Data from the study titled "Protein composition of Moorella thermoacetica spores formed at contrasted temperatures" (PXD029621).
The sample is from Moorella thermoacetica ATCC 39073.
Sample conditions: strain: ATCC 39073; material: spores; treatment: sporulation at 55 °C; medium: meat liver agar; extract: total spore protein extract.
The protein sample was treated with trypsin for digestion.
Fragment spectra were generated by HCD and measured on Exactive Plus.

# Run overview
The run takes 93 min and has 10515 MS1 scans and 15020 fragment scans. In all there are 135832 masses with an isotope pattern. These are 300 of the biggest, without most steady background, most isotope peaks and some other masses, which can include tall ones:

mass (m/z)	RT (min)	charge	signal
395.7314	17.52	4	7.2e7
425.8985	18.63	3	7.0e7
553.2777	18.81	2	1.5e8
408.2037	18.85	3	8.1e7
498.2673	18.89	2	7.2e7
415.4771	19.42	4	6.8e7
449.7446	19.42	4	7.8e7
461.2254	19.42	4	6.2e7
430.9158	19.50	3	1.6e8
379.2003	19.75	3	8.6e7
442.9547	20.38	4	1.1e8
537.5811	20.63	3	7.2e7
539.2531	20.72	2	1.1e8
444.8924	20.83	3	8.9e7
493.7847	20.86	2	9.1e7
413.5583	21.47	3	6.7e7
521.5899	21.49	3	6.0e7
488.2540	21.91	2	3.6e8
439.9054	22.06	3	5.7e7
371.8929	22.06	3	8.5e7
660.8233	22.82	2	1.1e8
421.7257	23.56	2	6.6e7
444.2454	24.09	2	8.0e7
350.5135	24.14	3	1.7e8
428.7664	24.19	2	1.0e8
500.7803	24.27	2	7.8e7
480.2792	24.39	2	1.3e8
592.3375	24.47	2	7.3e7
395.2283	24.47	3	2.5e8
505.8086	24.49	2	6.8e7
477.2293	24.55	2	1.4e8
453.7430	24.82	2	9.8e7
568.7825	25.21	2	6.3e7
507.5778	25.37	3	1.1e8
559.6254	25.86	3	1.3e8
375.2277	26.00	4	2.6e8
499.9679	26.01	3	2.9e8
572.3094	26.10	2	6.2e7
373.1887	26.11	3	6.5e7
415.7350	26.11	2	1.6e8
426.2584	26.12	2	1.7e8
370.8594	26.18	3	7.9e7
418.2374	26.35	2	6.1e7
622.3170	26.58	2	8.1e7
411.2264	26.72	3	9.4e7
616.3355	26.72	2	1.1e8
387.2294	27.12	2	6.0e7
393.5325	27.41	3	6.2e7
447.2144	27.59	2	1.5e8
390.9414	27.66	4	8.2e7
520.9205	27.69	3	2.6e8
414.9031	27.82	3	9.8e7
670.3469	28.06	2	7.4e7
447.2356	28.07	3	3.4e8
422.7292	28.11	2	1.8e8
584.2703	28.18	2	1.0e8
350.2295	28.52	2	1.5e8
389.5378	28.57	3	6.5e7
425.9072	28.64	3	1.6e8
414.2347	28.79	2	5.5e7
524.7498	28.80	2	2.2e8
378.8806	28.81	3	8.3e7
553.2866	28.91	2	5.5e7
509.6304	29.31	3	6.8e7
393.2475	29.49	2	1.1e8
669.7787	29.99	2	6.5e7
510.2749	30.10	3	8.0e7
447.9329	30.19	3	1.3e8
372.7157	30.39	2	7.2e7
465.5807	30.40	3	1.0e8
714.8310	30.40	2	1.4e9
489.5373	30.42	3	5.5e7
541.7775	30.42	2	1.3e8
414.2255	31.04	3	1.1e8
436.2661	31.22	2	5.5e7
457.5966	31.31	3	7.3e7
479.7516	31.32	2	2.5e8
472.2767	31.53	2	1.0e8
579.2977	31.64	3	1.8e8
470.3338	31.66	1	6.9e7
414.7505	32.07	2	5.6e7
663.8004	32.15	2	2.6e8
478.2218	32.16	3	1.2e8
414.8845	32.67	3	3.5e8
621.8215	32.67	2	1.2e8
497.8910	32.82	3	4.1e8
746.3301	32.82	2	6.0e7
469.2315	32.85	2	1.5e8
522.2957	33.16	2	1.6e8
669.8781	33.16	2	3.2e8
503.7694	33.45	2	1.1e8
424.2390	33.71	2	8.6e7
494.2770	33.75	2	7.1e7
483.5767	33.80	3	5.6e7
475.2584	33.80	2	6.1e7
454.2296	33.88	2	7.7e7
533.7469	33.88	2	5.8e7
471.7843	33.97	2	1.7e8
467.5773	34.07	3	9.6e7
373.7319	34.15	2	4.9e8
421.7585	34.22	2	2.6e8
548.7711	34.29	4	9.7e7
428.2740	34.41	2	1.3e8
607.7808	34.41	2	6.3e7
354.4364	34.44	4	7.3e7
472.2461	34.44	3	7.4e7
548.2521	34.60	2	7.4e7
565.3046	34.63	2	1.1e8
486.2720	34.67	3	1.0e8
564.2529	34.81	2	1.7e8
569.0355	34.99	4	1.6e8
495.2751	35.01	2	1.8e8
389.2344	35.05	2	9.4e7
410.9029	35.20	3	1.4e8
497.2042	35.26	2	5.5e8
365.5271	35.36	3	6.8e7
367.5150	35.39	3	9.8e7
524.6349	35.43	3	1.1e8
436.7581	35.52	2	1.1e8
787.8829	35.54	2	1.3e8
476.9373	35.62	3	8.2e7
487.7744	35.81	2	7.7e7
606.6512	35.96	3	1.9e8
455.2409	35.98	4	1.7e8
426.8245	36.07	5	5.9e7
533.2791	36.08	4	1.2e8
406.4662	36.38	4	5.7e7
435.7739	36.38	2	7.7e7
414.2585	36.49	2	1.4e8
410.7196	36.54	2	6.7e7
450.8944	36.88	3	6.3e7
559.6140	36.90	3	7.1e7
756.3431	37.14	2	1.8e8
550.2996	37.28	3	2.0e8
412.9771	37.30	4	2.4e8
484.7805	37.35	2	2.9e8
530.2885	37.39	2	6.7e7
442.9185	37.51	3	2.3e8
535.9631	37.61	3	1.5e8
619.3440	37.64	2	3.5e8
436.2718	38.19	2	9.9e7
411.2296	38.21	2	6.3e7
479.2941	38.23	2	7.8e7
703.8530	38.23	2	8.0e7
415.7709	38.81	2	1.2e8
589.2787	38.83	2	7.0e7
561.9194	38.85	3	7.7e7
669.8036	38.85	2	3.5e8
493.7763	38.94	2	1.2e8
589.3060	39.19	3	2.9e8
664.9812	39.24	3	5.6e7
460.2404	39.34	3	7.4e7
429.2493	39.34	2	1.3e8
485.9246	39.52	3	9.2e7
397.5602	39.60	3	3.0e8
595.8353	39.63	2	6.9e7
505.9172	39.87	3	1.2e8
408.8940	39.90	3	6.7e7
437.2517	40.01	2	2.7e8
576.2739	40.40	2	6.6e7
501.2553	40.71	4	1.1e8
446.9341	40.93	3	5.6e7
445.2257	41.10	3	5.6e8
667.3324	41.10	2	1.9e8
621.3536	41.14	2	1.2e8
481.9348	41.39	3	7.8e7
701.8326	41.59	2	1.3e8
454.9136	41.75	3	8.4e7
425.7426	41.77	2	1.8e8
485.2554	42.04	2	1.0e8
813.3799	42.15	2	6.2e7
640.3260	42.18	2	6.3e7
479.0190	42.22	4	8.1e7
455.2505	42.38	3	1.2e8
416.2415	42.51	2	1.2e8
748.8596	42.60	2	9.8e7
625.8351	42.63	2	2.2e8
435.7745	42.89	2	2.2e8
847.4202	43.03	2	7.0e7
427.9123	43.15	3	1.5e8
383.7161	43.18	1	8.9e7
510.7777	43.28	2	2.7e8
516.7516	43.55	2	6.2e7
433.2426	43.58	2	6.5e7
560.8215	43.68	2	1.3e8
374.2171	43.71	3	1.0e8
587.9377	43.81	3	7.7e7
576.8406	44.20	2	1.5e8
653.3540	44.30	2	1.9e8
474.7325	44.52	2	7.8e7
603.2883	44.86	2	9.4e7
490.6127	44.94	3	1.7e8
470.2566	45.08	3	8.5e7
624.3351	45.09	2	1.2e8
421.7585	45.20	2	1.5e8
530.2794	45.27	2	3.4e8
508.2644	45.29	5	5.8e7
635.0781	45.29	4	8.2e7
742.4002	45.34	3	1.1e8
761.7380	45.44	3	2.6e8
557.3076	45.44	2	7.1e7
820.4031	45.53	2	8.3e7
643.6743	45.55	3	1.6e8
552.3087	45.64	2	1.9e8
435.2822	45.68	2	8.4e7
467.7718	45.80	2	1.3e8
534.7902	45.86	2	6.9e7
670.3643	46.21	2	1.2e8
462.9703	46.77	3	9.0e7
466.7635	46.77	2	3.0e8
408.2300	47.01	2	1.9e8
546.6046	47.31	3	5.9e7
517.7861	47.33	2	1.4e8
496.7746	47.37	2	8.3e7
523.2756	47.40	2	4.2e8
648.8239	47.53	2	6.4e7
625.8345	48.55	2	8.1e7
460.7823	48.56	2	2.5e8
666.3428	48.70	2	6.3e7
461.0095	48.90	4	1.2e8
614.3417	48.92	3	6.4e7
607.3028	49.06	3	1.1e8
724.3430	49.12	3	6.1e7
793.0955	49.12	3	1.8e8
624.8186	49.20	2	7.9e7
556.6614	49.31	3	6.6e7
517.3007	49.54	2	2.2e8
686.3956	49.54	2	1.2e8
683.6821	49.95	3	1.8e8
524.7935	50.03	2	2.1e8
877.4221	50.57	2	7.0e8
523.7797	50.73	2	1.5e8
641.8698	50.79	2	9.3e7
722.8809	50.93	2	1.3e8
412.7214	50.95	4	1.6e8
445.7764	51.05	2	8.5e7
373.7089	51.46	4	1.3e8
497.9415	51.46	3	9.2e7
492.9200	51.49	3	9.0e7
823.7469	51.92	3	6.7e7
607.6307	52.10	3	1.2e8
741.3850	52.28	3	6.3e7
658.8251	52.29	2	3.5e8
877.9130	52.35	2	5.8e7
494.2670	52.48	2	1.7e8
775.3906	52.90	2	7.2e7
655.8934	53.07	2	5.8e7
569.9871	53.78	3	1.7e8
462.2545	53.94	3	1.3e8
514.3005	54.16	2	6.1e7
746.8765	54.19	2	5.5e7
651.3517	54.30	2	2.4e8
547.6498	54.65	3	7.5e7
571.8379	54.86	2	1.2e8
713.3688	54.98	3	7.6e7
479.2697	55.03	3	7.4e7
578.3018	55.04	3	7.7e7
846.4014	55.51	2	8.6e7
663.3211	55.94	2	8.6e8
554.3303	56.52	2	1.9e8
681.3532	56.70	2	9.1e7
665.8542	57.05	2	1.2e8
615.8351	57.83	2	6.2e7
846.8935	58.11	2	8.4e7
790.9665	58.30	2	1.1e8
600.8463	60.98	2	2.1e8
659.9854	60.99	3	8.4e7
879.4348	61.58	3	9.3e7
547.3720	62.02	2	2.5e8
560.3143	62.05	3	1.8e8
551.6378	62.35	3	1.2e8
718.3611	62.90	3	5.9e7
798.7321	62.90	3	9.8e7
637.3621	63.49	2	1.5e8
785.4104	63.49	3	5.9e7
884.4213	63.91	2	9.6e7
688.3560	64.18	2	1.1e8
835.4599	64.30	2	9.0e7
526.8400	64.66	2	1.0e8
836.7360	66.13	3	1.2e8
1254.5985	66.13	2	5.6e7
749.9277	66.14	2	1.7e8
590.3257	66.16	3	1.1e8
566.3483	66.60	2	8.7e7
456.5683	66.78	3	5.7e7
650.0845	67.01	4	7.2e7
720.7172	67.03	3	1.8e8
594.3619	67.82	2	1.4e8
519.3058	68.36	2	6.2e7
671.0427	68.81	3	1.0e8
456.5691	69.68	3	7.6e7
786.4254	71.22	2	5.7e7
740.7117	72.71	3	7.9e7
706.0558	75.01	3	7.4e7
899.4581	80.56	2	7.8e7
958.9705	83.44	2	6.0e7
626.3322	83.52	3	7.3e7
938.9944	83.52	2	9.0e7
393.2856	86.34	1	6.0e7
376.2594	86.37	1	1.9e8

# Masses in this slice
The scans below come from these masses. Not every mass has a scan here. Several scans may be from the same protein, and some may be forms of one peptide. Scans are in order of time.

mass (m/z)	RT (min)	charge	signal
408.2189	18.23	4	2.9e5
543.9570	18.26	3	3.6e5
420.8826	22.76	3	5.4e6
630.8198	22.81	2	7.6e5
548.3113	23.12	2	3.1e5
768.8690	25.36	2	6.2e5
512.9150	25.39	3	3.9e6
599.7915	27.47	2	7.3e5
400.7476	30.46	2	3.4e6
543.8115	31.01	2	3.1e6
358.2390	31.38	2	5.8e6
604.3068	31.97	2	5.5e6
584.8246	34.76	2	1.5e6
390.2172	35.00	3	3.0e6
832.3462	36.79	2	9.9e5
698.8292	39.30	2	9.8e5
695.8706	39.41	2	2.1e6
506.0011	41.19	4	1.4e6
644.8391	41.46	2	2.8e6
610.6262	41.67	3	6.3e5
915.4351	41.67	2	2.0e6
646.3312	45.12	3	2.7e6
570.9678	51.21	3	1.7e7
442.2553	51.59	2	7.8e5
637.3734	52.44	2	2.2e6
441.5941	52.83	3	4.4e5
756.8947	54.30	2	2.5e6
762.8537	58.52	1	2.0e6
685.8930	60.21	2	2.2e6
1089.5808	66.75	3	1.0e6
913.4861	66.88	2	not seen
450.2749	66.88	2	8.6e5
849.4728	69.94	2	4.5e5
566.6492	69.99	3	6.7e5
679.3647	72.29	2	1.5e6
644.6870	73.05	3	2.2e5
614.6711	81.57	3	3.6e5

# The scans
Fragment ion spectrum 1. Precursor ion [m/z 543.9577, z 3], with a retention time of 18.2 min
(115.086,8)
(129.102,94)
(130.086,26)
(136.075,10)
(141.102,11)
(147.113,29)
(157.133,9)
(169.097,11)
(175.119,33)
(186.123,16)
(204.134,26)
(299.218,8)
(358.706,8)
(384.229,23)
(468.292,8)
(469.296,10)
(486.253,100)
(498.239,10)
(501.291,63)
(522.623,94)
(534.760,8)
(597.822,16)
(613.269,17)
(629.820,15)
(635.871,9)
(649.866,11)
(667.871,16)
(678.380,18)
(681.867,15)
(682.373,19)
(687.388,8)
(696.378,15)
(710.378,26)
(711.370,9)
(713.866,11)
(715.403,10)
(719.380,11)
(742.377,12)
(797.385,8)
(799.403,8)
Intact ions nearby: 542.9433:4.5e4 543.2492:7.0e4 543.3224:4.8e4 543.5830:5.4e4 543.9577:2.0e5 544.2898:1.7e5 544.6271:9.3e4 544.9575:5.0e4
Possible sequences:
1. RAVM[+15.9949]M[+15.9949]LEARPAPAGK | very likely
From: Metalloprotease TldD (Moth_1542, Q2RI88)
Peak identities: 147.113 y1, 204.134 y2, 384.229 y8^2+, 629.820 b11^2+, 713.866 b13^2+, 742.377 b14^2+, 129.102 y1-H2O, 130.086 y1-NH3, 186.123 y2-H2O, 299.218 a3, 522.623 precursor-CH4SO^3+

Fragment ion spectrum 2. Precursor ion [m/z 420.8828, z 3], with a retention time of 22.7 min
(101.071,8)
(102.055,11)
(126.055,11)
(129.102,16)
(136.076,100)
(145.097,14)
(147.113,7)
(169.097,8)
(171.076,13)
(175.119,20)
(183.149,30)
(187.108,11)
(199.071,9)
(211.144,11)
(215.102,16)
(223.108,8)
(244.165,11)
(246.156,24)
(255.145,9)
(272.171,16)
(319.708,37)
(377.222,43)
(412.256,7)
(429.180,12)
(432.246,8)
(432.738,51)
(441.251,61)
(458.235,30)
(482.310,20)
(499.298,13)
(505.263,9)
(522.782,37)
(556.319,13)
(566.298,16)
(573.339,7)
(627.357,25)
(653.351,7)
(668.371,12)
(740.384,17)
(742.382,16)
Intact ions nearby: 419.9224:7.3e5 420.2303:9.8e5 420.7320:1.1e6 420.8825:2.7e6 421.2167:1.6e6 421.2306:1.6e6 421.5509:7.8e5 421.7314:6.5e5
Possible sequences:
1. ESYQDRPIPR | near certain
From: Metalloprotease TldD (Moth_1542, Q2RI88)
Peak identities: 175.119 y1, 272.171 y2, 482.310 y4, 319.708 y5^2+, 377.222 y6^2+, 441.251 y7^2+, 522.782 y8^2+, 566.298 y9^2+, 255.145 y2-NH3, 432.246 y7-H2O^2+, 432.738 y7-NH3^2+, 199.071 b2-H2O, 102.055 a1, 183.149 int PI-CO, 211.144 int PI, 101.071 imm(Q), 136.076 imm(Y)

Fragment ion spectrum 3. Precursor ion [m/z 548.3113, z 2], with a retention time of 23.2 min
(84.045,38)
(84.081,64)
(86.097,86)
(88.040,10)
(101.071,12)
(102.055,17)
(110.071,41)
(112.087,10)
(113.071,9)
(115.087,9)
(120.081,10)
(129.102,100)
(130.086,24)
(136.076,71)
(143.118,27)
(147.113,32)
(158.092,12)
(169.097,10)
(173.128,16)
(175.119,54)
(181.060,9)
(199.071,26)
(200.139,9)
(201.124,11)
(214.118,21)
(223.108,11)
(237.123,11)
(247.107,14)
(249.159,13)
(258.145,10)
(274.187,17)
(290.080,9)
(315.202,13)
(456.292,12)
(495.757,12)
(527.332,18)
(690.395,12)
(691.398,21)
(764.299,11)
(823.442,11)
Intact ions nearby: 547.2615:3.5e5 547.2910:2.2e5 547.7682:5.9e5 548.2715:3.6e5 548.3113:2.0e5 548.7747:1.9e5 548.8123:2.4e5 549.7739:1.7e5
Possible sequences:
1. VNAGGPAITPAK | very likely
From: Polysaccharide deacetylase (Moth_1858, Q2RHD1)
Peak identities: 147.113 y1, 315.202 y3, 214.118 b2, 129.102 y1-H2O, 130.086 y1-NH3, 200.139 y2-H2O, 201.124 y2-NH3, 84.081 imm(K-NH3), 86.097 imm(L/I)

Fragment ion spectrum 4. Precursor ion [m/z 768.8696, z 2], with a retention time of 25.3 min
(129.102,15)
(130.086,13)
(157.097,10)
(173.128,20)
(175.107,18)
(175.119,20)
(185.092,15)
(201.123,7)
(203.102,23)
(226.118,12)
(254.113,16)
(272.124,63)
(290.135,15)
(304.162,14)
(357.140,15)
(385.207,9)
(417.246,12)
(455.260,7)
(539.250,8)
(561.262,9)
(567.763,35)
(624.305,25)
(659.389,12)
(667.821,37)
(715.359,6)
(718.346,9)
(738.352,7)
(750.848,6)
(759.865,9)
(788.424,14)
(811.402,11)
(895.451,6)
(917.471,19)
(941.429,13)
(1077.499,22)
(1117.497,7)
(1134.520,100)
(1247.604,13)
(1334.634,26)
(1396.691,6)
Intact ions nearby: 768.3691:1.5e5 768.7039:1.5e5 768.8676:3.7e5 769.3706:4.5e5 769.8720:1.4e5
Possible sequences:
1. TTSIGC[+57.0215]EENKIER | near certain
From: Metalloprotease TldD (Moth_1542, Q2RI88)
Peak identities: 175.119 y1, 304.162 y2, 417.246 y3, 659.389 y5, 788.424 y6, 917.471 y7, 1077.499 y8, 539.250 y8^2+, 1134.520 y9, 567.763 y9^2+, 1247.604 y10, 624.305 y10^2+, 1334.634 y11, 667.821 y11^2+, 718.346 y12^2+, 203.102 b2, 290.135 b3, 1117.497 y9-NH3, 185.092 b2-H2O, 272.124 b3-H2O, 385.207 b4-H2O, 175.107 a2, 759.865 precursor-H2O^2+, 173.128 int SI-CO, 201.123 int SI

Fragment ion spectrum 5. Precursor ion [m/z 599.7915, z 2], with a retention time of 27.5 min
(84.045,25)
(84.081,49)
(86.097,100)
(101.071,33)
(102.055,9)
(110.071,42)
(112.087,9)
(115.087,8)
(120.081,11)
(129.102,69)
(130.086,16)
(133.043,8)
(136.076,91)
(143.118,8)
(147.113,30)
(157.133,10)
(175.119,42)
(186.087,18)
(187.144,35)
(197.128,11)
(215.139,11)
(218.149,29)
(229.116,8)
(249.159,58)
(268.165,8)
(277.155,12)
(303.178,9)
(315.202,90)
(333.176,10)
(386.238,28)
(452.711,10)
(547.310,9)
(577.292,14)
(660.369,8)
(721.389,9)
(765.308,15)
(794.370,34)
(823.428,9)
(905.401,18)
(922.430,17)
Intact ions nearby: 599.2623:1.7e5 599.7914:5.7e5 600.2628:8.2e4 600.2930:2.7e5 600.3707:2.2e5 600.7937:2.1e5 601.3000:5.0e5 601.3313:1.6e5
Possible sequences:
1. LYQSC[+57.0215]TLDAK | near certain
From: CRISPR-associated helicase, Cas3 family (Moth_0498, Q2RL61)
Peak identities: 147.113 y1, 218.149 y2, 333.176 y3, 547.310 y5, 794.370 y7, 922.430 y8, 277.155 b2, 129.102 y1-H2O, 130.086 y1-NH3, 905.401 y8-NH3, 452.711 y8-H2O^2+, 249.159 a2, 187.144 int TL-CO, 197.128 int TL-H2O, 215.139 int TL, 229.116 int LD, 84.045 imm(Q-NH3), 84.081 imm(K-NH3), 86.097 imm(L/I), 101.071 imm(Q), 133.043 imm(C(cam)), 136.076 imm(Y)

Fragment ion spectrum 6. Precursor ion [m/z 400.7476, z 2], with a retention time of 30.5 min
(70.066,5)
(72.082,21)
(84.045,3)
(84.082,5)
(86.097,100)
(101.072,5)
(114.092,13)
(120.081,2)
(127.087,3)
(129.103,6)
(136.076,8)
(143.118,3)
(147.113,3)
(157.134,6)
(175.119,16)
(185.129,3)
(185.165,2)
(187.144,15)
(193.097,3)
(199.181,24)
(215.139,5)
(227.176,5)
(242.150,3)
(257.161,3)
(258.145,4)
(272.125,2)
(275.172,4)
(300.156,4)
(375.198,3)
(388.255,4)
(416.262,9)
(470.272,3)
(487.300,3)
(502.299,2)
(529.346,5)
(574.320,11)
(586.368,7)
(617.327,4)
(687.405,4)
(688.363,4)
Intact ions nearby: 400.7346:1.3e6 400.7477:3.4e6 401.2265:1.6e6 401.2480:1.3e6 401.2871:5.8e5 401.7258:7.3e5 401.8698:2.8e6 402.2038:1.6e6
Possible sequences:
1. LLADIQK | very likely
From: UPF0342 protein Moth_0821 (Moth_0821, Q2RKA1)
Peak identities: 147.113 y1, 275.172 y2, 388.255 y3, 574.320 y5, 687.405 y6, 227.176 b2, 129.103 y1-H2O, 257.161 y2-H2O, 258.145 y2-NH3, 199.181 a2, 242.150 int IQ, 84.045 imm(Q-NH3), 84.082 imm(K-NH3), 86.097 imm(L/I), 101.072 imm(Q)
Looks chimeric with: IADDVLR (2+, m/z 401.23): 175.119 y1, 185.129 b2, 300.156 b3, 502.299 y4, 617.327 y5, 688.363 y6

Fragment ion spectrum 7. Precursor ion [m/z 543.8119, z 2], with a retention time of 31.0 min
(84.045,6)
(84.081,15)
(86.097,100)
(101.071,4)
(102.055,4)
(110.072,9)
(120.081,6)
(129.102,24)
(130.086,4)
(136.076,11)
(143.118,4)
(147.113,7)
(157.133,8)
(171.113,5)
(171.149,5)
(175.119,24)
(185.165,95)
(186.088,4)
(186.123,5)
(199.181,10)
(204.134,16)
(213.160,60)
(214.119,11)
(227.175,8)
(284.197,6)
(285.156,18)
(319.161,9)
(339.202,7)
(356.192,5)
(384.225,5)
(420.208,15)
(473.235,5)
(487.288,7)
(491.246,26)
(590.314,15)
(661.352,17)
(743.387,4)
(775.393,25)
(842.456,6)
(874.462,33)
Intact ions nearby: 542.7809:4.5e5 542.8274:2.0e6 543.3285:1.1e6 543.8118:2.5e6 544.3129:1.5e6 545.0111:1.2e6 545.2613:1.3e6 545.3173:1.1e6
Possible sequences:
1. LVVNAVATDGK | near certain
From: Metalloprotease TldD (Moth_1542, Q2RI88)
Peak identities: 147.113 y1, 204.134 y2, 319.161 y3, 420.208 y4, 491.246 y5, 590.314 y6, 661.352 y7, 775.393 y8, 874.462 y9, 213.160 b2, 129.102 y1-H2O, 130.086 y1-NH3, 186.123 y2-H2O, 473.235 y5-H2O, 185.165 a2, 143.118 int AV-CO, 171.113 int AV, 186.088 int NA, 214.119 int VN, 285.156 int VNA, 356.192 int NAVA, 384.225 int VVNA, 84.081 imm(K-NH3), 86.097 imm(L/I)

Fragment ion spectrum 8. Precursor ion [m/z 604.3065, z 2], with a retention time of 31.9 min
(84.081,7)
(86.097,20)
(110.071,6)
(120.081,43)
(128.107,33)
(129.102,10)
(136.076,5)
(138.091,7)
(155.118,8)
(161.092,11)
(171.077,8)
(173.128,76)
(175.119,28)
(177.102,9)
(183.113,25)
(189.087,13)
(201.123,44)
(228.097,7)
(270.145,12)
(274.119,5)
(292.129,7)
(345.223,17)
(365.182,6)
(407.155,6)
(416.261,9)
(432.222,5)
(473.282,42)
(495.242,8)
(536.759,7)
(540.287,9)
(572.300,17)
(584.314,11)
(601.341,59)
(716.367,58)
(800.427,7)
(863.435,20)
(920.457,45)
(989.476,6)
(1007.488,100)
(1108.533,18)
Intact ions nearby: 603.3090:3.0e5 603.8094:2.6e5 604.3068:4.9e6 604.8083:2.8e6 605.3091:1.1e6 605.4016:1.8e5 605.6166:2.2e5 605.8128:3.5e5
Possible sequences:
1. VTSGFDQGAGIR | near certain
From: Metalloprotease TldD (Moth_1542, Q2RI88)
Peak identities: 175.119 y1, 345.223 y3, 416.261 y4, 473.282 y5, 601.341 y6, 716.367 y7, 863.435 y8, 432.222 y8^2+, 920.457 y9, 1007.488 y10, 1108.533 y11, 201.123 b2, 584.314 y6-NH3, 989.476 y10-H2O, 495.242 y10-H2O^2+, 183.113 b2-H2O, 270.145 b3-H2O, 173.128 a2, 161.092 int TS-CO, 171.077 int TS-H2O, 189.087 int TS, 274.119 int SGF-H2O, 292.129 int SGF, 407.155 int SGFD, 86.097 imm(L/I), 120.081 imm(F)

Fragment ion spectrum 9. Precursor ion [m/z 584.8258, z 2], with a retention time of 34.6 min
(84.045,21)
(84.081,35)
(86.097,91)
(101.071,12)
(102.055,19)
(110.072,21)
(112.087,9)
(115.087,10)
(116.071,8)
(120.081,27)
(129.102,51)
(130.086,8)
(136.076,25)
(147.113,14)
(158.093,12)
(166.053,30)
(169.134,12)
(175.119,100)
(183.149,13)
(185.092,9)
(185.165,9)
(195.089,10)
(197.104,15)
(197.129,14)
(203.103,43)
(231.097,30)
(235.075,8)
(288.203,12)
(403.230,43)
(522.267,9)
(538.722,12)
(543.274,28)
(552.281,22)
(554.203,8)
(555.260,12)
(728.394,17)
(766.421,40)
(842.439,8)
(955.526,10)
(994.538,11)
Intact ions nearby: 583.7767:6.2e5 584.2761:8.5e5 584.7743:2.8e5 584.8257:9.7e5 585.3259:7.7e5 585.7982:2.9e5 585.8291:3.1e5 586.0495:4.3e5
Possible sequences:
1. GRLNPLDVER | near certain
From: cysteine desulfurase (Moth_1403, Q2RIM3)
Peak identities: 175.119 y1, 403.230 y3, 728.394 y6, 842.439 y7, 955.526 y8, 766.421 b7, 994.538 b9, 158.093 y1-NH3, 197.104 b2-NH3, 84.045 imm(E-H2O), 86.097 imm(L/I), 102.055 imm(E), 112.087 imm(R-NH3)

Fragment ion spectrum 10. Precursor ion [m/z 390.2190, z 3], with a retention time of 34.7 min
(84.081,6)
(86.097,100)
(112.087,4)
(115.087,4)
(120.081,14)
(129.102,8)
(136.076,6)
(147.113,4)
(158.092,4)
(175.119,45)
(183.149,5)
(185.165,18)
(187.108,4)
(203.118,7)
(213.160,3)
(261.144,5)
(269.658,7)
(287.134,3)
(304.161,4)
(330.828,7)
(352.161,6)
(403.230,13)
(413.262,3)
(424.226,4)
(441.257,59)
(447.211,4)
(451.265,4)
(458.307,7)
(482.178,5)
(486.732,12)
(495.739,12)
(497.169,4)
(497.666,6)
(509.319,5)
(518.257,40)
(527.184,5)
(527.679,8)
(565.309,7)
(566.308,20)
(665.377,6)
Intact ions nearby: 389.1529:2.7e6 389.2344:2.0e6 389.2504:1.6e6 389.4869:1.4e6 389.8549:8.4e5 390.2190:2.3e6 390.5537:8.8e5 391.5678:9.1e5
Possible sequences:
1. GRLNPLDVER | near certain
From: cysteine desulfurase (Moth_1403, Q2RIM3)
Peak identities: 175.119 y1, 304.161 y2, 403.230 y3, 518.257 y4, 441.257 b4, 269.658 b5^2+, 158.092 y1-NH3, 287.134 y2-NH3, 424.226 b4-NH3, 261.144 b5-NH3^2+, 413.262 a4, 86.097 imm(L/I), 112.087 imm(R-NH3)

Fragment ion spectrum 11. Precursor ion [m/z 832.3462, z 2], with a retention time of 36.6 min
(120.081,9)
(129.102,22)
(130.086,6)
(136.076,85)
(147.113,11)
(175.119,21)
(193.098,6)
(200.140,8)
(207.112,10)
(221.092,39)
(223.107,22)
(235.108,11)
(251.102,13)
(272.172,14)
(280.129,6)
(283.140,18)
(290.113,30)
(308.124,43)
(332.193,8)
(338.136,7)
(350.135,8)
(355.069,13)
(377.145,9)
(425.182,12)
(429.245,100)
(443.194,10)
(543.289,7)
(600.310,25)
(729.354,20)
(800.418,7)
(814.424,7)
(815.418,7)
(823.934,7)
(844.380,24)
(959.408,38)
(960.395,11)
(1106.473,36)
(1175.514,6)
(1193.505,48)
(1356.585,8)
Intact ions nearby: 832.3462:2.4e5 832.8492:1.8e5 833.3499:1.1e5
Possible sequences:
1. YGSYSFDDEGNPGQK | near certain
From: Metalloprotease TldD (Moth_1542, Q2RI88)
Peak identities: 147.113 y1, 332.193 y3, 429.245 y4, 543.289 y5, 600.310 y6, 729.354 y7, 844.380 y8, 959.408 y9, 1106.473 y10, 1193.505 y11, 221.092 b2, 308.124 b3, 129.102 y1-H2O, 130.086 y1-NH3, 290.113 b3-H2O, 193.098 a2, 280.129 a3, 207.112 int SF-CO, 223.107 int SY-CO, 235.108 int SF, 251.102 int SY, 283.140 int PGQ, 338.136 int SYS, 350.135 int SFD, 120.081 imm(F), 136.076 imm(Y)

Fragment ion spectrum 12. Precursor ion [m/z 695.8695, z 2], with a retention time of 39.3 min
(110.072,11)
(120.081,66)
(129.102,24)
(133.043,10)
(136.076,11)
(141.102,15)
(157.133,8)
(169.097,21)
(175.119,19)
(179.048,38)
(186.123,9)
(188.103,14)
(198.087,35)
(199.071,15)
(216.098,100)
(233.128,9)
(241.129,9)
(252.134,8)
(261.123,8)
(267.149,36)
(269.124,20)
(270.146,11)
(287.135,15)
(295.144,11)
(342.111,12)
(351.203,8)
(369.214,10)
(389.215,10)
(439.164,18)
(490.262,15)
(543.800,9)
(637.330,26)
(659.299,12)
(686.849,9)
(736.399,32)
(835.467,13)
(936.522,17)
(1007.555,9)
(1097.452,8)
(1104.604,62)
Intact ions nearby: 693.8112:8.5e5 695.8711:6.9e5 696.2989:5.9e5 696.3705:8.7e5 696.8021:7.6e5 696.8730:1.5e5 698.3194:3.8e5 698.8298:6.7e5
Possible sequences:
1. NTAPATVVFTGGGAK | near certain
From: CoA enzyme activase (Moth_1417, Q2RIK9)
Peak identities: 389.215 y5, 490.262 y6, 637.330 y7, 736.399 y8, 835.467 y9, 936.522 y10, 1007.555 y11, 1104.604 y12, 216.098 b2, 287.135 b3, 129.102 y1-H2O, 543.800 y12-H2O^2+, 198.087 b2-H2O, 199.071 b2-NH3, 269.124 b3-H2O, 188.103 a2, 141.102 int AP-CO, 169.097 int AP, 252.134 int TAP-H2O, 270.146 int TAP, 369.214 int PATV, 120.081 imm(F)

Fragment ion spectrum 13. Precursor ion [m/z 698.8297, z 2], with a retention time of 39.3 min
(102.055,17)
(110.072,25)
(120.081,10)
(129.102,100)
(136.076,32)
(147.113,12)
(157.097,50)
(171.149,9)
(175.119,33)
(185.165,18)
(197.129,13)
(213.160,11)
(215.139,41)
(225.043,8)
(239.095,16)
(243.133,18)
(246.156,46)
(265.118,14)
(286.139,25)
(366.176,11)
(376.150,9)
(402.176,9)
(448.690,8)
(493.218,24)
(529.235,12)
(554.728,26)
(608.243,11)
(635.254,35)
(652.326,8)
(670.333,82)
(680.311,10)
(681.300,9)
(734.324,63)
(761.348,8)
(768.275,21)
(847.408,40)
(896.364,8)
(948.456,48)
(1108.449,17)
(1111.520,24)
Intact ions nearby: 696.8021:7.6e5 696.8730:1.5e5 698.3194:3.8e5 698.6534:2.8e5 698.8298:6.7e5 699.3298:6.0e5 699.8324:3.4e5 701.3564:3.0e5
Possible sequences:
1. GVEYTIVNC[+57.0215]DAR | near certain
From: cysteine desulfurase (Moth_1403, Q2RIM3)
Peak identities: 175.119 y1, 246.156 y2, 635.254 y5, 734.324 y6, 847.408 y7, 948.456 y8, 1111.520 y9, 157.097 b2, 286.139 b3, 129.102 a2, 185.165 int IV-CO, 197.129 int TI-H2O, 213.160 int IV, 215.139 int TI, 265.118 int YT, 102.055 imm(E), 136.076 imm(Y)

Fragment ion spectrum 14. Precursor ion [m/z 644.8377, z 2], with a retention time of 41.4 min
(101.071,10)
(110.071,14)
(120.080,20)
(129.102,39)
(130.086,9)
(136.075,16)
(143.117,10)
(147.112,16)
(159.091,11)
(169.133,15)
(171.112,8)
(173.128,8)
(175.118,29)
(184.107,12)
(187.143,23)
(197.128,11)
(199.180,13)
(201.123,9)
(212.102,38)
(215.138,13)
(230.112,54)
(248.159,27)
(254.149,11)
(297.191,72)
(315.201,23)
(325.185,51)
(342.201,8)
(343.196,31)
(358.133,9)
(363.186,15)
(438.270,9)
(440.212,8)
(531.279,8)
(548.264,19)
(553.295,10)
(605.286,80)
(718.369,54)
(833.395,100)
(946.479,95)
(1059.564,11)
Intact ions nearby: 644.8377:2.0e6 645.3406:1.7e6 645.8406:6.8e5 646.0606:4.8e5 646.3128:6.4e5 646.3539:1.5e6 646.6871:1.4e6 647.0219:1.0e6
Possible sequences:
1. AGTIIDIGGQDTK | near certain
From: CoA enzyme activase (Moth_1417, Q2RIK9)
Peak identities: 147.112 y1, 248.159 y2, 363.186 y3, 548.264 y5, 605.286 y6, 718.369 y7, 833.395 y8, 946.479 y9, 1059.564 y10, 230.112 b3, 343.196 b4, 129.102 y1-H2O, 130.086 y1-NH3, 212.102 b3-H2O, 325.185 b4-H2O, 438.270 b5-H2O, 553.295 b6-H2O, 101.071 a2, 315.201 a4, 143.117 int IG-CO, 171.112 int IG, 187.143 int TI-CO, 197.128 int TI-H2O, 215.138 int TI, 342.201 int IID, 358.133 int GGQD

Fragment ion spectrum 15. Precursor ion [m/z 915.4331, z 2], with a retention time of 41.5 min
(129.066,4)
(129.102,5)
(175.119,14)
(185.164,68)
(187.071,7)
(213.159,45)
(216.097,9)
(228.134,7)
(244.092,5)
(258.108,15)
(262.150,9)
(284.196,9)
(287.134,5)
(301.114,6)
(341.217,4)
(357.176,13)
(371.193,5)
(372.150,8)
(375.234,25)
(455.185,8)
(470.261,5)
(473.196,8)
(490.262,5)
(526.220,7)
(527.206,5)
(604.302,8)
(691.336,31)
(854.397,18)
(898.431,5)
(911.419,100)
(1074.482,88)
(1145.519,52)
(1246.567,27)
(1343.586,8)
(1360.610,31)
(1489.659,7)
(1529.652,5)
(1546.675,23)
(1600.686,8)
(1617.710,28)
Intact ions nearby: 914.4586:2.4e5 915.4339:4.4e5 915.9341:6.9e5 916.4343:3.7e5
Possible sequences:
1. VIAGENTAYGYSNDLSR | near certain
From: Metalloprotease TldD (Moth_1542, Q2RI88)
Peak identities: 175.119 y1, 262.150 y2, 375.234 y3, 490.262 y4, 604.302 y5, 691.336 y6, 854.397 y7, 911.419 y8, 1074.482 y9, 1145.519 y10, 1246.567 y11, 1360.610 y12, 1489.659 y13, 1546.675 y14, 1617.710 y15, 213.159 b2, 284.196 b3, 341.217 b4, 470.261 b5, 1343.586 y12-NH3, 1529.652 y14-NH3, 1600.686 y15-NH3, 185.164 a2, 129.066 int AG, 187.071 int GE, 216.097 int NT, 244.092 int EN, 258.108 int AGE, 287.134 int NTA, 301.114 int GEN, 371.193 int IAGE, 372.150 int AGEN

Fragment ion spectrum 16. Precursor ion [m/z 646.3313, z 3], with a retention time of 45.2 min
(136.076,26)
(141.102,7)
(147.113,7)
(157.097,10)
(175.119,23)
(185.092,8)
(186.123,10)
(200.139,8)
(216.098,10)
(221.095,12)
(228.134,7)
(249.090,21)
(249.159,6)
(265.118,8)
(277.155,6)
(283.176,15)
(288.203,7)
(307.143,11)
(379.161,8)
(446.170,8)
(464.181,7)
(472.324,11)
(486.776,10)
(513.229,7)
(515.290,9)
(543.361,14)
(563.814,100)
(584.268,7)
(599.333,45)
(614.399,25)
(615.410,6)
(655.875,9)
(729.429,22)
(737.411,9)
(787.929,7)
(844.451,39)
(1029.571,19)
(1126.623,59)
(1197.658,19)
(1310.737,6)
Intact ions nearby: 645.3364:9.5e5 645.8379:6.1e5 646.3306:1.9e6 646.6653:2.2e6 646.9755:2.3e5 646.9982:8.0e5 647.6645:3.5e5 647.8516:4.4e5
Possible sequences:
1. M[+15.9949]TNTYIAPGKDDAAAILR | near certain
From: Metalloprotease TldD (Moth_1542, Q2RI88)
Peak identities: 175.119 y1, 288.203 y2, 472.324 y4, 543.361 y5, 614.399 y6, 729.429 y7, 844.451 y8, 486.776 y9^2+, 1029.571 y10, 515.290 y10^2+, 1126.623 y11, 563.814 y11^2+, 1197.658 y12, 599.333 y12^2+, 1310.737 y13, 655.875 y13^2+, 737.411 y14^2+, 787.929 y15^2+, 249.090 b2, 464.181 b4, 185.092 b2-CH4SO, 446.170 b4-H2O, 221.095 a2, 186.123 int GK, 216.098 int TN, 249.159 int YI-CO, 265.118 int TY, 277.155 int YI, 283.176 int PGK, 379.161 int NTY, 513.229 int PGKDD, 584.268 int PGKDDA, 136.076 imm(Y)

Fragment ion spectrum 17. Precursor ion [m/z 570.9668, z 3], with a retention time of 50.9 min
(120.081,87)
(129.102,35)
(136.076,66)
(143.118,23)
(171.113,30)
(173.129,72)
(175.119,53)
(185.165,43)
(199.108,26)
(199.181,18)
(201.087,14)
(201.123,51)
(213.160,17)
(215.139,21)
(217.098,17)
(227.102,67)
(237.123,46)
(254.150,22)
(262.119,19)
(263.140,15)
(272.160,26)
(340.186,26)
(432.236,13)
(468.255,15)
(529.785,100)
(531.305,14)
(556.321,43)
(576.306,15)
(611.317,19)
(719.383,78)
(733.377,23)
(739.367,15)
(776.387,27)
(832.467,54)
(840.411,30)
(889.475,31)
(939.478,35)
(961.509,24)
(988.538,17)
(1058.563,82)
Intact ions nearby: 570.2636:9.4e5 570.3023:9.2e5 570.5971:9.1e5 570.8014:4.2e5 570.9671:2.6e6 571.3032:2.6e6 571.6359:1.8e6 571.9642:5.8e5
Possible sequences: unassigned

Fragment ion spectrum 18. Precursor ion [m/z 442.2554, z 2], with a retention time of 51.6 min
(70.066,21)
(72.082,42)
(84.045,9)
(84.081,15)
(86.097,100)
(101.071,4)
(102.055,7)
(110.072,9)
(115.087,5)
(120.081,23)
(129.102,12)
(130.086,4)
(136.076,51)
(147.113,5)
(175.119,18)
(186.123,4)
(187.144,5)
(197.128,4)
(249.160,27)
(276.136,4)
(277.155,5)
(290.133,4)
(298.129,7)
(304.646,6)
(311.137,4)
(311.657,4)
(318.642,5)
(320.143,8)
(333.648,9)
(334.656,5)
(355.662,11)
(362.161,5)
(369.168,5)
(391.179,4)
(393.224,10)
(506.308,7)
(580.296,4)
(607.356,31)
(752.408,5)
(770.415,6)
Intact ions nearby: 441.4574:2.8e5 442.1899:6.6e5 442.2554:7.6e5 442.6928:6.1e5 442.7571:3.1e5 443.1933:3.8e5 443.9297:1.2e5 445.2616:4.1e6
Possible sequences:
1. LYTIFAR | near certain
From: Putative PAS/PAC sensor protein (Moth_0689, Q2RKN0)
Peak identities: 175.119 y1, 393.224 y3, 506.308 y4, 607.356 y5, 770.415 y6, 277.155 b2, 752.408 y6-H2O, 249.160 a2, 86.097 imm(L/I), 120.081 imm(F), 136.076 imm(Y)

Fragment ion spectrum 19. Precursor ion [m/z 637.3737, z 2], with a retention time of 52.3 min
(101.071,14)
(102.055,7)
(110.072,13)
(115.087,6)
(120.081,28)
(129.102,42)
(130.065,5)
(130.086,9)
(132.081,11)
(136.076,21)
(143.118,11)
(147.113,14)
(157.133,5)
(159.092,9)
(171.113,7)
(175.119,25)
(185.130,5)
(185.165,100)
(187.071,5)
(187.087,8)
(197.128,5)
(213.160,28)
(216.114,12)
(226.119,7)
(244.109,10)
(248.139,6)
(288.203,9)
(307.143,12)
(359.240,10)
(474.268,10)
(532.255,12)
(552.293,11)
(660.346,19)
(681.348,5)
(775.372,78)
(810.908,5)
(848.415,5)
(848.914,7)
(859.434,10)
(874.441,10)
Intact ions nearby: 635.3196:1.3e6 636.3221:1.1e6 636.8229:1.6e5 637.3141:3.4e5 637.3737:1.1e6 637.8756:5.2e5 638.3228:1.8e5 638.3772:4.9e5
Possible sequences: not identified

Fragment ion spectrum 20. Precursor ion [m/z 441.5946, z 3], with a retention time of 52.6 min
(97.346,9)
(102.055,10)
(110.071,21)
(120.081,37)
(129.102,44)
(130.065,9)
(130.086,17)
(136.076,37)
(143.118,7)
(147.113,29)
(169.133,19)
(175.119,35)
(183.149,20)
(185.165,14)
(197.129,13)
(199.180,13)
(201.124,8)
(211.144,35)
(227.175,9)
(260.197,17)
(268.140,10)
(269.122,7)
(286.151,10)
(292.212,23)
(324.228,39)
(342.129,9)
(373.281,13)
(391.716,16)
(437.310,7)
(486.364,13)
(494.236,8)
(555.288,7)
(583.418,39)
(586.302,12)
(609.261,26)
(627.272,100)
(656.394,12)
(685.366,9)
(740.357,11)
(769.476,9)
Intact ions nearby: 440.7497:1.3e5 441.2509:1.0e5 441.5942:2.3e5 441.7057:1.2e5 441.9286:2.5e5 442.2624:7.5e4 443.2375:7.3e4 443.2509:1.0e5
Possible sequences:
1. ERPEDLPLLIK | near certain
From: Sigma54 specific transcriptional regulator with PAS sensor, Fis family (Moth_0725, Q2RKJ6)
Peak identities: 147.113 y1, 260.197 y2, 373.281 y3, 486.364 y4, 583.418 y5, 292.212 y5^2+, 286.151 b2, 627.272 b5, 740.357 b6, 129.102 y1-H2O, 130.086 y1-NH3, 268.140 b2-H2O, 269.122 b2-NH3, 494.236 b4-H2O, 609.261 b5-H2O, 102.055 a1, 183.149 int LP-CO, 199.180 int LL-CO, 211.144 int LP, 227.175 int LL, 324.228 int LPL, 342.129 int PED, 437.310 int LPLL

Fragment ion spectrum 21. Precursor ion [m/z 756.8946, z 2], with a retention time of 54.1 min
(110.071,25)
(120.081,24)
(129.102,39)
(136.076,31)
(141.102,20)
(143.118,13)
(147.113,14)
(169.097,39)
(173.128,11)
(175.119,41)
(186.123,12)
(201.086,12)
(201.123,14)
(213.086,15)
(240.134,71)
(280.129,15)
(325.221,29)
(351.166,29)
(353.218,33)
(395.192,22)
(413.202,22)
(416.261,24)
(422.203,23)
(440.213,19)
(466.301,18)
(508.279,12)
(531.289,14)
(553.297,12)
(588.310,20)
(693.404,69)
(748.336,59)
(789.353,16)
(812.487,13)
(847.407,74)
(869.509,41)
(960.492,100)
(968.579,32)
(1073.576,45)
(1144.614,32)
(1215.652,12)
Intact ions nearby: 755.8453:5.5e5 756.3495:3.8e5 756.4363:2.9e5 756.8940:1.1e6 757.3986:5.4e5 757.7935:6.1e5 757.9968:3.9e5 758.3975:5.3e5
Possible sequences:
1. EAPAAILVC[+57.0215]GDLQR | near certain
From: Nitroreductase (Moth_1212, Q2RJ63)
Peak identities: 175.119 y1, 416.261 y3, 531.289 y4, 588.310 y5, 748.336 y6, 847.407 y7, 960.492 y8, 1073.576 y9, 1144.614 y10, 1215.652 y11, 201.086 b2, 440.213 b5, 553.297 b6, 280.129 b3-H2O, 351.166 b4-H2O, 422.203 b5-H2O, 141.102 int AP-CO, 169.097 int AP, 240.134 int APA, 353.218 int PAAI, 466.301 int PAAIL

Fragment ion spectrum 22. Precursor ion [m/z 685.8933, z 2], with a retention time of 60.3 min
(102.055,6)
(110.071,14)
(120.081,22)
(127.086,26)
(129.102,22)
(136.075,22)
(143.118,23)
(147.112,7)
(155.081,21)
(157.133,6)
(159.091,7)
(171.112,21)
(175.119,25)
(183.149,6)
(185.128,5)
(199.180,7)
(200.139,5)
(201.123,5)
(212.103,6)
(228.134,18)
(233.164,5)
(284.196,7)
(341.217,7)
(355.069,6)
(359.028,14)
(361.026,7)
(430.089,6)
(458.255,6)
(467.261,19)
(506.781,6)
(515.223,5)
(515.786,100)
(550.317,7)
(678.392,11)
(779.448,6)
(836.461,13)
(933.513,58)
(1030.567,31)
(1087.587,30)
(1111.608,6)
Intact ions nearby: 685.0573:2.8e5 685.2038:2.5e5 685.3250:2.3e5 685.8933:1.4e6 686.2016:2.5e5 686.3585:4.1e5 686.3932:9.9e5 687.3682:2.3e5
Possible sequences:
1. GLLGPPGTGGLYIR | near certain
From: cysteine desulfurase (Moth_1403, Q2RIM3)
Peak identities: 175.119 y1, 678.392 y6, 836.461 y8, 933.513 y9, 467.261 y9^2+, 1030.567 y10, 515.786 y10^2+, 1087.587 y11, 171.112 b2, 284.196 b3, 341.217 b4, 458.255 y9-H2O^2+, 506.781 y10-H2O^2+, 143.118 a2, 127.086 int GP-CO, 155.081 int GP, 228.134 int GGL, 136.075 imm(Y)

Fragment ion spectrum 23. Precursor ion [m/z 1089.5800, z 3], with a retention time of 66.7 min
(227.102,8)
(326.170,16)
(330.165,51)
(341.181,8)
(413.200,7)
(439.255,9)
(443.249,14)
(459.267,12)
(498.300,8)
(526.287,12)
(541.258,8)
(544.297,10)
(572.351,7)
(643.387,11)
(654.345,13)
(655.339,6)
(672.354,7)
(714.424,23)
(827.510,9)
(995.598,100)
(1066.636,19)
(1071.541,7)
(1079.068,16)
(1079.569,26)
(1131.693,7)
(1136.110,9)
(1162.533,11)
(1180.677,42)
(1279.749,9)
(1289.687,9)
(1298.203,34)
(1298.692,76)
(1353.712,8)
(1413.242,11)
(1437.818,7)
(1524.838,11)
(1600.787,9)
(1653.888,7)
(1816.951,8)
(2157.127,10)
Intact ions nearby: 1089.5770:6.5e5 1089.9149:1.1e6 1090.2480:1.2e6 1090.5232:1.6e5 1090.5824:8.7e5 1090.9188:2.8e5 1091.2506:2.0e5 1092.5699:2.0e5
Possible sequences:
1. SELLTQPEVLPDKYESGTVNAPAIAALGAGVR | near certain
From: cysteine desulfurase (Moth_1403, Q2RIM3)
Peak identities: 459.267 y5, 572.351 y6, 643.387 y7, 714.424 y8, 827.510 y9, 995.598 y11, 498.300 y11^2+, 1066.636 y12, 1180.677 y13, 1279.749 y14, 1437.818 y16, 1524.838 y17, 1653.888 y18, 1816.951 y19, 2157.127 y22, 1079.068 y22^2+, 1298.203 y26^2+, 330.165 b3, 443.249 b4, 544.297 b5, 672.354 b6, 1289.687 y26-NH3^2+, 1353.712 y27-NH3^2+, 526.287 b5-H2O, 654.345 b6-H2O, 227.102 int PE, 326.170 int PEV, 341.181 int PDK, 439.255 int PEVL, 1079.569 y22^2+ iso1

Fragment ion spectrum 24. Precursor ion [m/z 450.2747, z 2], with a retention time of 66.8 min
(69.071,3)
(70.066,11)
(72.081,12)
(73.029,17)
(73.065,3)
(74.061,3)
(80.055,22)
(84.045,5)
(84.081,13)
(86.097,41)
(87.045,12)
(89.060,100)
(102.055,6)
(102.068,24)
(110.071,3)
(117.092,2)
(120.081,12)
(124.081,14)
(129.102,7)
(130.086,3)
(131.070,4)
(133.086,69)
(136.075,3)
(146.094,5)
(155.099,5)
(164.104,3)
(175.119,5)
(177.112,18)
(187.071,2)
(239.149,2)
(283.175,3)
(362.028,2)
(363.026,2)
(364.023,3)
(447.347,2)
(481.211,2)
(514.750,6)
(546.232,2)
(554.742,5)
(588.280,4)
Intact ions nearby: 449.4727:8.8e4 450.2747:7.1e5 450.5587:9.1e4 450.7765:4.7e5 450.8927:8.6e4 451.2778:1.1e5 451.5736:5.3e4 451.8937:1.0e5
Possible sequences: no peptide assigned

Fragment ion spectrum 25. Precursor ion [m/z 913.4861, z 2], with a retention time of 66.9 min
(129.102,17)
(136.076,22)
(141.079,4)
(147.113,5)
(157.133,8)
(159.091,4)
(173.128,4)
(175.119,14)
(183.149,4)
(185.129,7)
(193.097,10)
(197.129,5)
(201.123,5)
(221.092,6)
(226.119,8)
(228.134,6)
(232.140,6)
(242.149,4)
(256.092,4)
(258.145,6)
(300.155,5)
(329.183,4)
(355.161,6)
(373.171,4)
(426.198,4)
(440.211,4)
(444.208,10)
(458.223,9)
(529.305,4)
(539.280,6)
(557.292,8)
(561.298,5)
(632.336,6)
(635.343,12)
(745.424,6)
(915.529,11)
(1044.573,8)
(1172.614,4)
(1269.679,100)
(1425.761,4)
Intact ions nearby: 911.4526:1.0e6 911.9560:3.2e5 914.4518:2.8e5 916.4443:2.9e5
Possible sequences:
1. ALDTGVPQEGIIASLEGR | near certain
From: Putative PAS/PAC sensor protein (Moth_0689, Q2RKN0)
Peak identities: 175.119 y1, 232.140 y2, 561.298 y5, 632.336 y6, 745.424 y7, 915.529 y9, 1044.573 y10, 1269.679 y12, 635.343 y12^2+, 1425.761 y14, 185.129 b2, 300.155 b3, 458.223 b5, 557.292 b6, 440.211 b5-H2O, 539.280 b6-H2O, 157.133 a2, 173.128 int SL-CO, 197.129 int VP, 201.123 int SL, 226.119 int PQ, 258.145 int TGV, 355.161 int PQE, 373.171 int DTGV

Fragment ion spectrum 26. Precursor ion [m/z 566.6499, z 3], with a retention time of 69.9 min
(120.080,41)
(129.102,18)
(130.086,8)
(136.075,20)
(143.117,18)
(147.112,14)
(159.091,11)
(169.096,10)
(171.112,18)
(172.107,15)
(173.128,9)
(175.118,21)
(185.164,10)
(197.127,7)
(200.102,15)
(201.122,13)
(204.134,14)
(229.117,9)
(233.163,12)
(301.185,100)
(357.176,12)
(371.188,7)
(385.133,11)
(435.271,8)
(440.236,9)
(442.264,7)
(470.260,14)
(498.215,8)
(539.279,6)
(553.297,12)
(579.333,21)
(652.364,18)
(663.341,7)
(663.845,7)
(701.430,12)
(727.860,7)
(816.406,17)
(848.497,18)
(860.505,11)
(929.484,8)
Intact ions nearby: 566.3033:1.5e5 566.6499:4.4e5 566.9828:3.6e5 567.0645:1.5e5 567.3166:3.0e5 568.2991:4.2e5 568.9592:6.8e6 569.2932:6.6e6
Possible sequences:
1. VAADIVTVIDDATIPGK | near certain
From: Metalloprotease TldD (Moth_1542, Q2RI88)
Peak identities: 147.112 y1, 204.134 y2, 301.185 y3, 816.406 y8, 929.484 y9, 171.112 b2, 357.176 b4, 470.260 b5, 129.102 y1-H2O, 130.086 y1-NH3, 652.364 b7-H2O, 143.117 a2, 442.264 a5, 371.188 int AADI

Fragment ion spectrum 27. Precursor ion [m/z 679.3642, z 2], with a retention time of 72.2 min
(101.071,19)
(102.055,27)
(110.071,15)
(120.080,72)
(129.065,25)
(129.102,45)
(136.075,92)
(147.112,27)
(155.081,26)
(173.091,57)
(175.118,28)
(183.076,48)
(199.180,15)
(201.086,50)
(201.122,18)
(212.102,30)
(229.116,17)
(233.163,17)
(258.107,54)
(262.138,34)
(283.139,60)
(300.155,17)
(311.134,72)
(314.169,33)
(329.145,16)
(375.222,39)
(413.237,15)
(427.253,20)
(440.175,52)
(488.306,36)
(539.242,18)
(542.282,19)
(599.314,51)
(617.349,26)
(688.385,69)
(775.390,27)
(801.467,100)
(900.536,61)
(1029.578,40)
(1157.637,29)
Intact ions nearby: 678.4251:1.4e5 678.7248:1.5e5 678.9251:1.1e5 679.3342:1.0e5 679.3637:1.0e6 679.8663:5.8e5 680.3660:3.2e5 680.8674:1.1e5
Possible sequences:
1. EAGAEVLAEILDK | near certain
From: CoA enzyme activase (Moth_1417, Q2RIK9)
Peak identities: 147.112 y1, 262.138 y2, 375.222 y3, 488.306 y4, 617.349 y5, 688.385 y6, 801.467 y7, 900.536 y8, 1029.578 y9, 1157.637 y11, 201.086 b2, 258.107 b3, 329.145 b4, 129.102 y1-H2O, 183.076 b2-H2O, 311.134 b4-H2O, 440.175 b5-H2O, 539.242 b6-H2O, 102.055 a1, 173.091 a2, 101.071 int AG-CO, 129.065 int AG, 201.122 int EV-CO, 229.116 int EV, 300.155 int AEV, 314.169 int LAE, 413.237 int AEVL, 427.253 int LAEI

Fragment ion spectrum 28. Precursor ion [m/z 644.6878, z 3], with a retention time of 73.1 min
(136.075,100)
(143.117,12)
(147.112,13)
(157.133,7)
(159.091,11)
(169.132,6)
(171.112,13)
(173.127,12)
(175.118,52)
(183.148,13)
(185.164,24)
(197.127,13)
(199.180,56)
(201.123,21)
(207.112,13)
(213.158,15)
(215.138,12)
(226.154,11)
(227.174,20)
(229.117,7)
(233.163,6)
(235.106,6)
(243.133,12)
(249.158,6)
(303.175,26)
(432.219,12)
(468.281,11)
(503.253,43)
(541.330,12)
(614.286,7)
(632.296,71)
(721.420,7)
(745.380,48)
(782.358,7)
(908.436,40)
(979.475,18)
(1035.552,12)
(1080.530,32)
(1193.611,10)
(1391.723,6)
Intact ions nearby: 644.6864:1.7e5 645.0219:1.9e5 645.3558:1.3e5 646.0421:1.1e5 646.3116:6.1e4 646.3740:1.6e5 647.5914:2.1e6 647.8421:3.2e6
Possible sequences:
1. IISLNPTITAYLEAEQR | near certain
From: UPF0342 protein Moth_0821 (Moth_0821, Q2RKA1)
Peak identities: 175.118 y1, 303.175 y2, 432.219 y3, 503.253 y4, 632.296 y5, 745.380 y6, 908.436 y7, 979.475 y8, 1080.530 y9, 1193.611 y10, 1391.723 y12, 227.174 b2, 541.330 b5, 614.286 y5-H2O, 721.420 b7-H2O, 199.180 a2, 173.127 int IS-CO, 197.127 int TI-H2O, 201.123 int IS, 207.112 int AY-CO, 215.138 int TI, 235.106 int AY, 243.133 int LE, 136.075 imm(Y)

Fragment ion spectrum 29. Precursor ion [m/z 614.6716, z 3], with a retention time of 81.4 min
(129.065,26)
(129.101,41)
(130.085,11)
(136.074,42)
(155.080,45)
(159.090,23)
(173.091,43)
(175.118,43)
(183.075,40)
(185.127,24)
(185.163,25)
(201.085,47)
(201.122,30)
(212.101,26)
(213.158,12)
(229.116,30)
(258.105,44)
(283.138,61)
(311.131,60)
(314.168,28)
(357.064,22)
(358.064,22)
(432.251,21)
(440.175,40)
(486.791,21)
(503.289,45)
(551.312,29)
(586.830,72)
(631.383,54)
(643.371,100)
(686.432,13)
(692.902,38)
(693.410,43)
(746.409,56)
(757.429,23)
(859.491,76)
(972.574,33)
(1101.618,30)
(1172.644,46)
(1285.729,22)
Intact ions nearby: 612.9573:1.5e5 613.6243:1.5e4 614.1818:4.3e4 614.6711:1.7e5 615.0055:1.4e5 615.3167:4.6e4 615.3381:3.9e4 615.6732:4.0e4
Compared with scan 27, this peptide measures about 484.28 Da heavier. The peaks in common include scan 27's b2 and b3. Moved by the same mass: scan 27's y1 to 631.383 (y6 here), y2 to 746.409 (y7 here), y3 to 859.491 (y8 here), y4 to 972.574 (y9 here), y5 to 1101.618 (y10 here).
Possible sequences:
1. EAGAEVLAEILDKAGLSR | near certain
From: CoA enzyme activase (Moth_1417, Q2RIK9)
Peak identities: 175.118 y1, 432.251 y4, 503.289 y5, 631.383 y6, 746.409 y7, 859.491 y8, 972.574 y9, 486.791 y9^2+, 1101.618 y10, 551.312 y10^2+, 1172.644 y11, 586.830 y11^2+, 1285.729 y12, 643.371 y12^2+, 692.902 y13^2+, 757.429 y14^2+, 201.085 b2, 258.105 b3, 183.075 b2-H2O, 311.131 b4-H2O, 440.175 b5-H2O, 173.091 a2, 129.065 int AG, 185.127 int LA, 185.163 int VL-CO, 201.122 int LS, 213.158 int VL, 229.116 int EV, 314.168 int LAE, 693.410 y13^2+ iso1

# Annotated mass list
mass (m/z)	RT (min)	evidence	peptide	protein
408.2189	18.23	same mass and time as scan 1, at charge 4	RAVM[+15.9949]M[+15.9949]LEARPAPAGK	Metalloprotease TldD (Q2RI88)
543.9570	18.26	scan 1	RAVM[+15.9949]M[+15.9949]LEARPAPAGK	Metalloprotease TldD (Q2RI88)
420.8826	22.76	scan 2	ESYQDRPIPR	Metalloprotease TldD (Q2RI88)
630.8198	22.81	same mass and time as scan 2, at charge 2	ESYQDRPIPR	Metalloprotease TldD (Q2RI88)
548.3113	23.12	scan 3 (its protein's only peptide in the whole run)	VNAGGPAITPAK	Polysaccharide deacetylase (Q2RHD1) (rests on one peptide)
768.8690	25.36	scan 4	TTSIGC[+57.0215]EENKIER	Metalloprotease TldD (Q2RI88)
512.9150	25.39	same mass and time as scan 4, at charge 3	TTSIGC[+57.0215]EENKIER	Metalloprotease TldD (Q2RI88)
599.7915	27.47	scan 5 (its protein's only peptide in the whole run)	LYQSC[+57.0215]TLDAK	CRISPR-associated helicase, Cas3 family (Q2RL61) (rests on one peptide)
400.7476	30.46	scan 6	LLADIQK	Moth_0821
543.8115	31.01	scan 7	LVVNAVATDGK	Metalloprotease TldD (Q2RI88)
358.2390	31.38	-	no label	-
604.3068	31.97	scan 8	VTSGFDQGAGIR	Metalloprotease TldD (Q2RI88)
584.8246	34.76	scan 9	GRLNPLDVER	cysteine desulfurase (Q2RIM3)
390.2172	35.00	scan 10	GRLNPLDVER	cysteine desulfurase (Q2RIM3)
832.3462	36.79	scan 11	YGSYSFDDEGNPGQK	Metalloprotease TldD (Q2RI88)
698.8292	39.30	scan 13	GVEYTIVNC[+57.0215]DAR	cysteine desulfurase (Q2RIM3)
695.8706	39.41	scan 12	NTAPATVVFTGGGAK	CoA enzyme activase (Q2RIK9)
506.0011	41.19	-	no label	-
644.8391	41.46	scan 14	AGTIIDIGGQDTK	CoA enzyme activase (Q2RIK9)
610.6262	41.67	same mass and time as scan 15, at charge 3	VIAGENTAYGYSNDLSR	Metalloprotease TldD (Q2RI88)
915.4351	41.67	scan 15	VIAGENTAYGYSNDLSR	Metalloprotease TldD (Q2RI88)
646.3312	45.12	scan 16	M[+15.9949]TNTYIAPGKDDAAAILR	Metalloprotease TldD (Q2RI88)
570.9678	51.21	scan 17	no label	-
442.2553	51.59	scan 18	LYTIFAR	Putative PAS/PAC sensor protein (Q2RKN0)
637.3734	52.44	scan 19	no label	-
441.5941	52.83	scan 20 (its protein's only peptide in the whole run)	ERPEDLPLLIK	Sigma54 specific transcriptional regulator with PAS sensor, Fis family (Q2RKJ6) (rests on one peptide)
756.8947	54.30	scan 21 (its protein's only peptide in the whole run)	EAPAAILVC[+57.0215]GDLQR	Nitroreductase (Q2RJ63) (rests on one peptide)
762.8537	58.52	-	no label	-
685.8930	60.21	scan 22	GLLGPPGTGGLYIR	cysteine desulfurase (Q2RIM3)
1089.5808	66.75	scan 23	SELLTQPEVLPDKYESGTVNAPAIAALGAGVR	cysteine desulfurase (Q2RIM3)
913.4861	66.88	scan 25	ALDTGVPQEGIIASLEGR	Putative PAS/PAC sensor protein (Q2RKN0)
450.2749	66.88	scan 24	no label	-
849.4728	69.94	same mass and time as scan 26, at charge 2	VAADIVTVIDDATIPGK	Metalloprotease TldD (Q2RI88)
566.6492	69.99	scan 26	VAADIVTVIDDATIPGK	Metalloprotease TldD (Q2RI88)
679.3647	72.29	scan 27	EAGAEVLAEILDK	CoA enzyme activase (Q2RIK9)
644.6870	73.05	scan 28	IISLNPTITAYLEAEQR	Moth_0821
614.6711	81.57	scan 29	EAGAEVLAEILDKAGLSR	CoA enzyme activase (Q2RIK9)

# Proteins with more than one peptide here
- Scans 1, 2, 4, 7, 8, 11, 15, 16 and 26: 9 peptides of Metalloprotease TldD (Moth_1542, Q2RI88). These scans cover residues 32-73, 172-182, 215-229, 271-302 and 335-362 of its 467 residues.
- Scans 6 and 28: 2 peptides of UPF0342 protein Moth_0821 (Moth_0821, Q2RKA1). These scans cover residues 74-90 and 94-100 of its 120 residues.
- Scans 9, 10, 13, 22 and 23: 4 peptides of cysteine desulfurase (Moth_1403, Q2RIM3). These scans cover residues 111-132, 200-213 and 230-261 of its 383 residues.
- Scans 12, 14, 27 and 29: 4 peptides of CoA enzyme activase (Moth_1417, Q2RIK9). These scans cover residues 36-53, 93-105 and 201-215 of its 260 residues.
- Scans 18 and 25: 2 peptides of Putative PAS/PAC sensor protein (Moth_0689, Q2RKN0). These scans cover residues 106-112 and 196-213 of its 836 residues.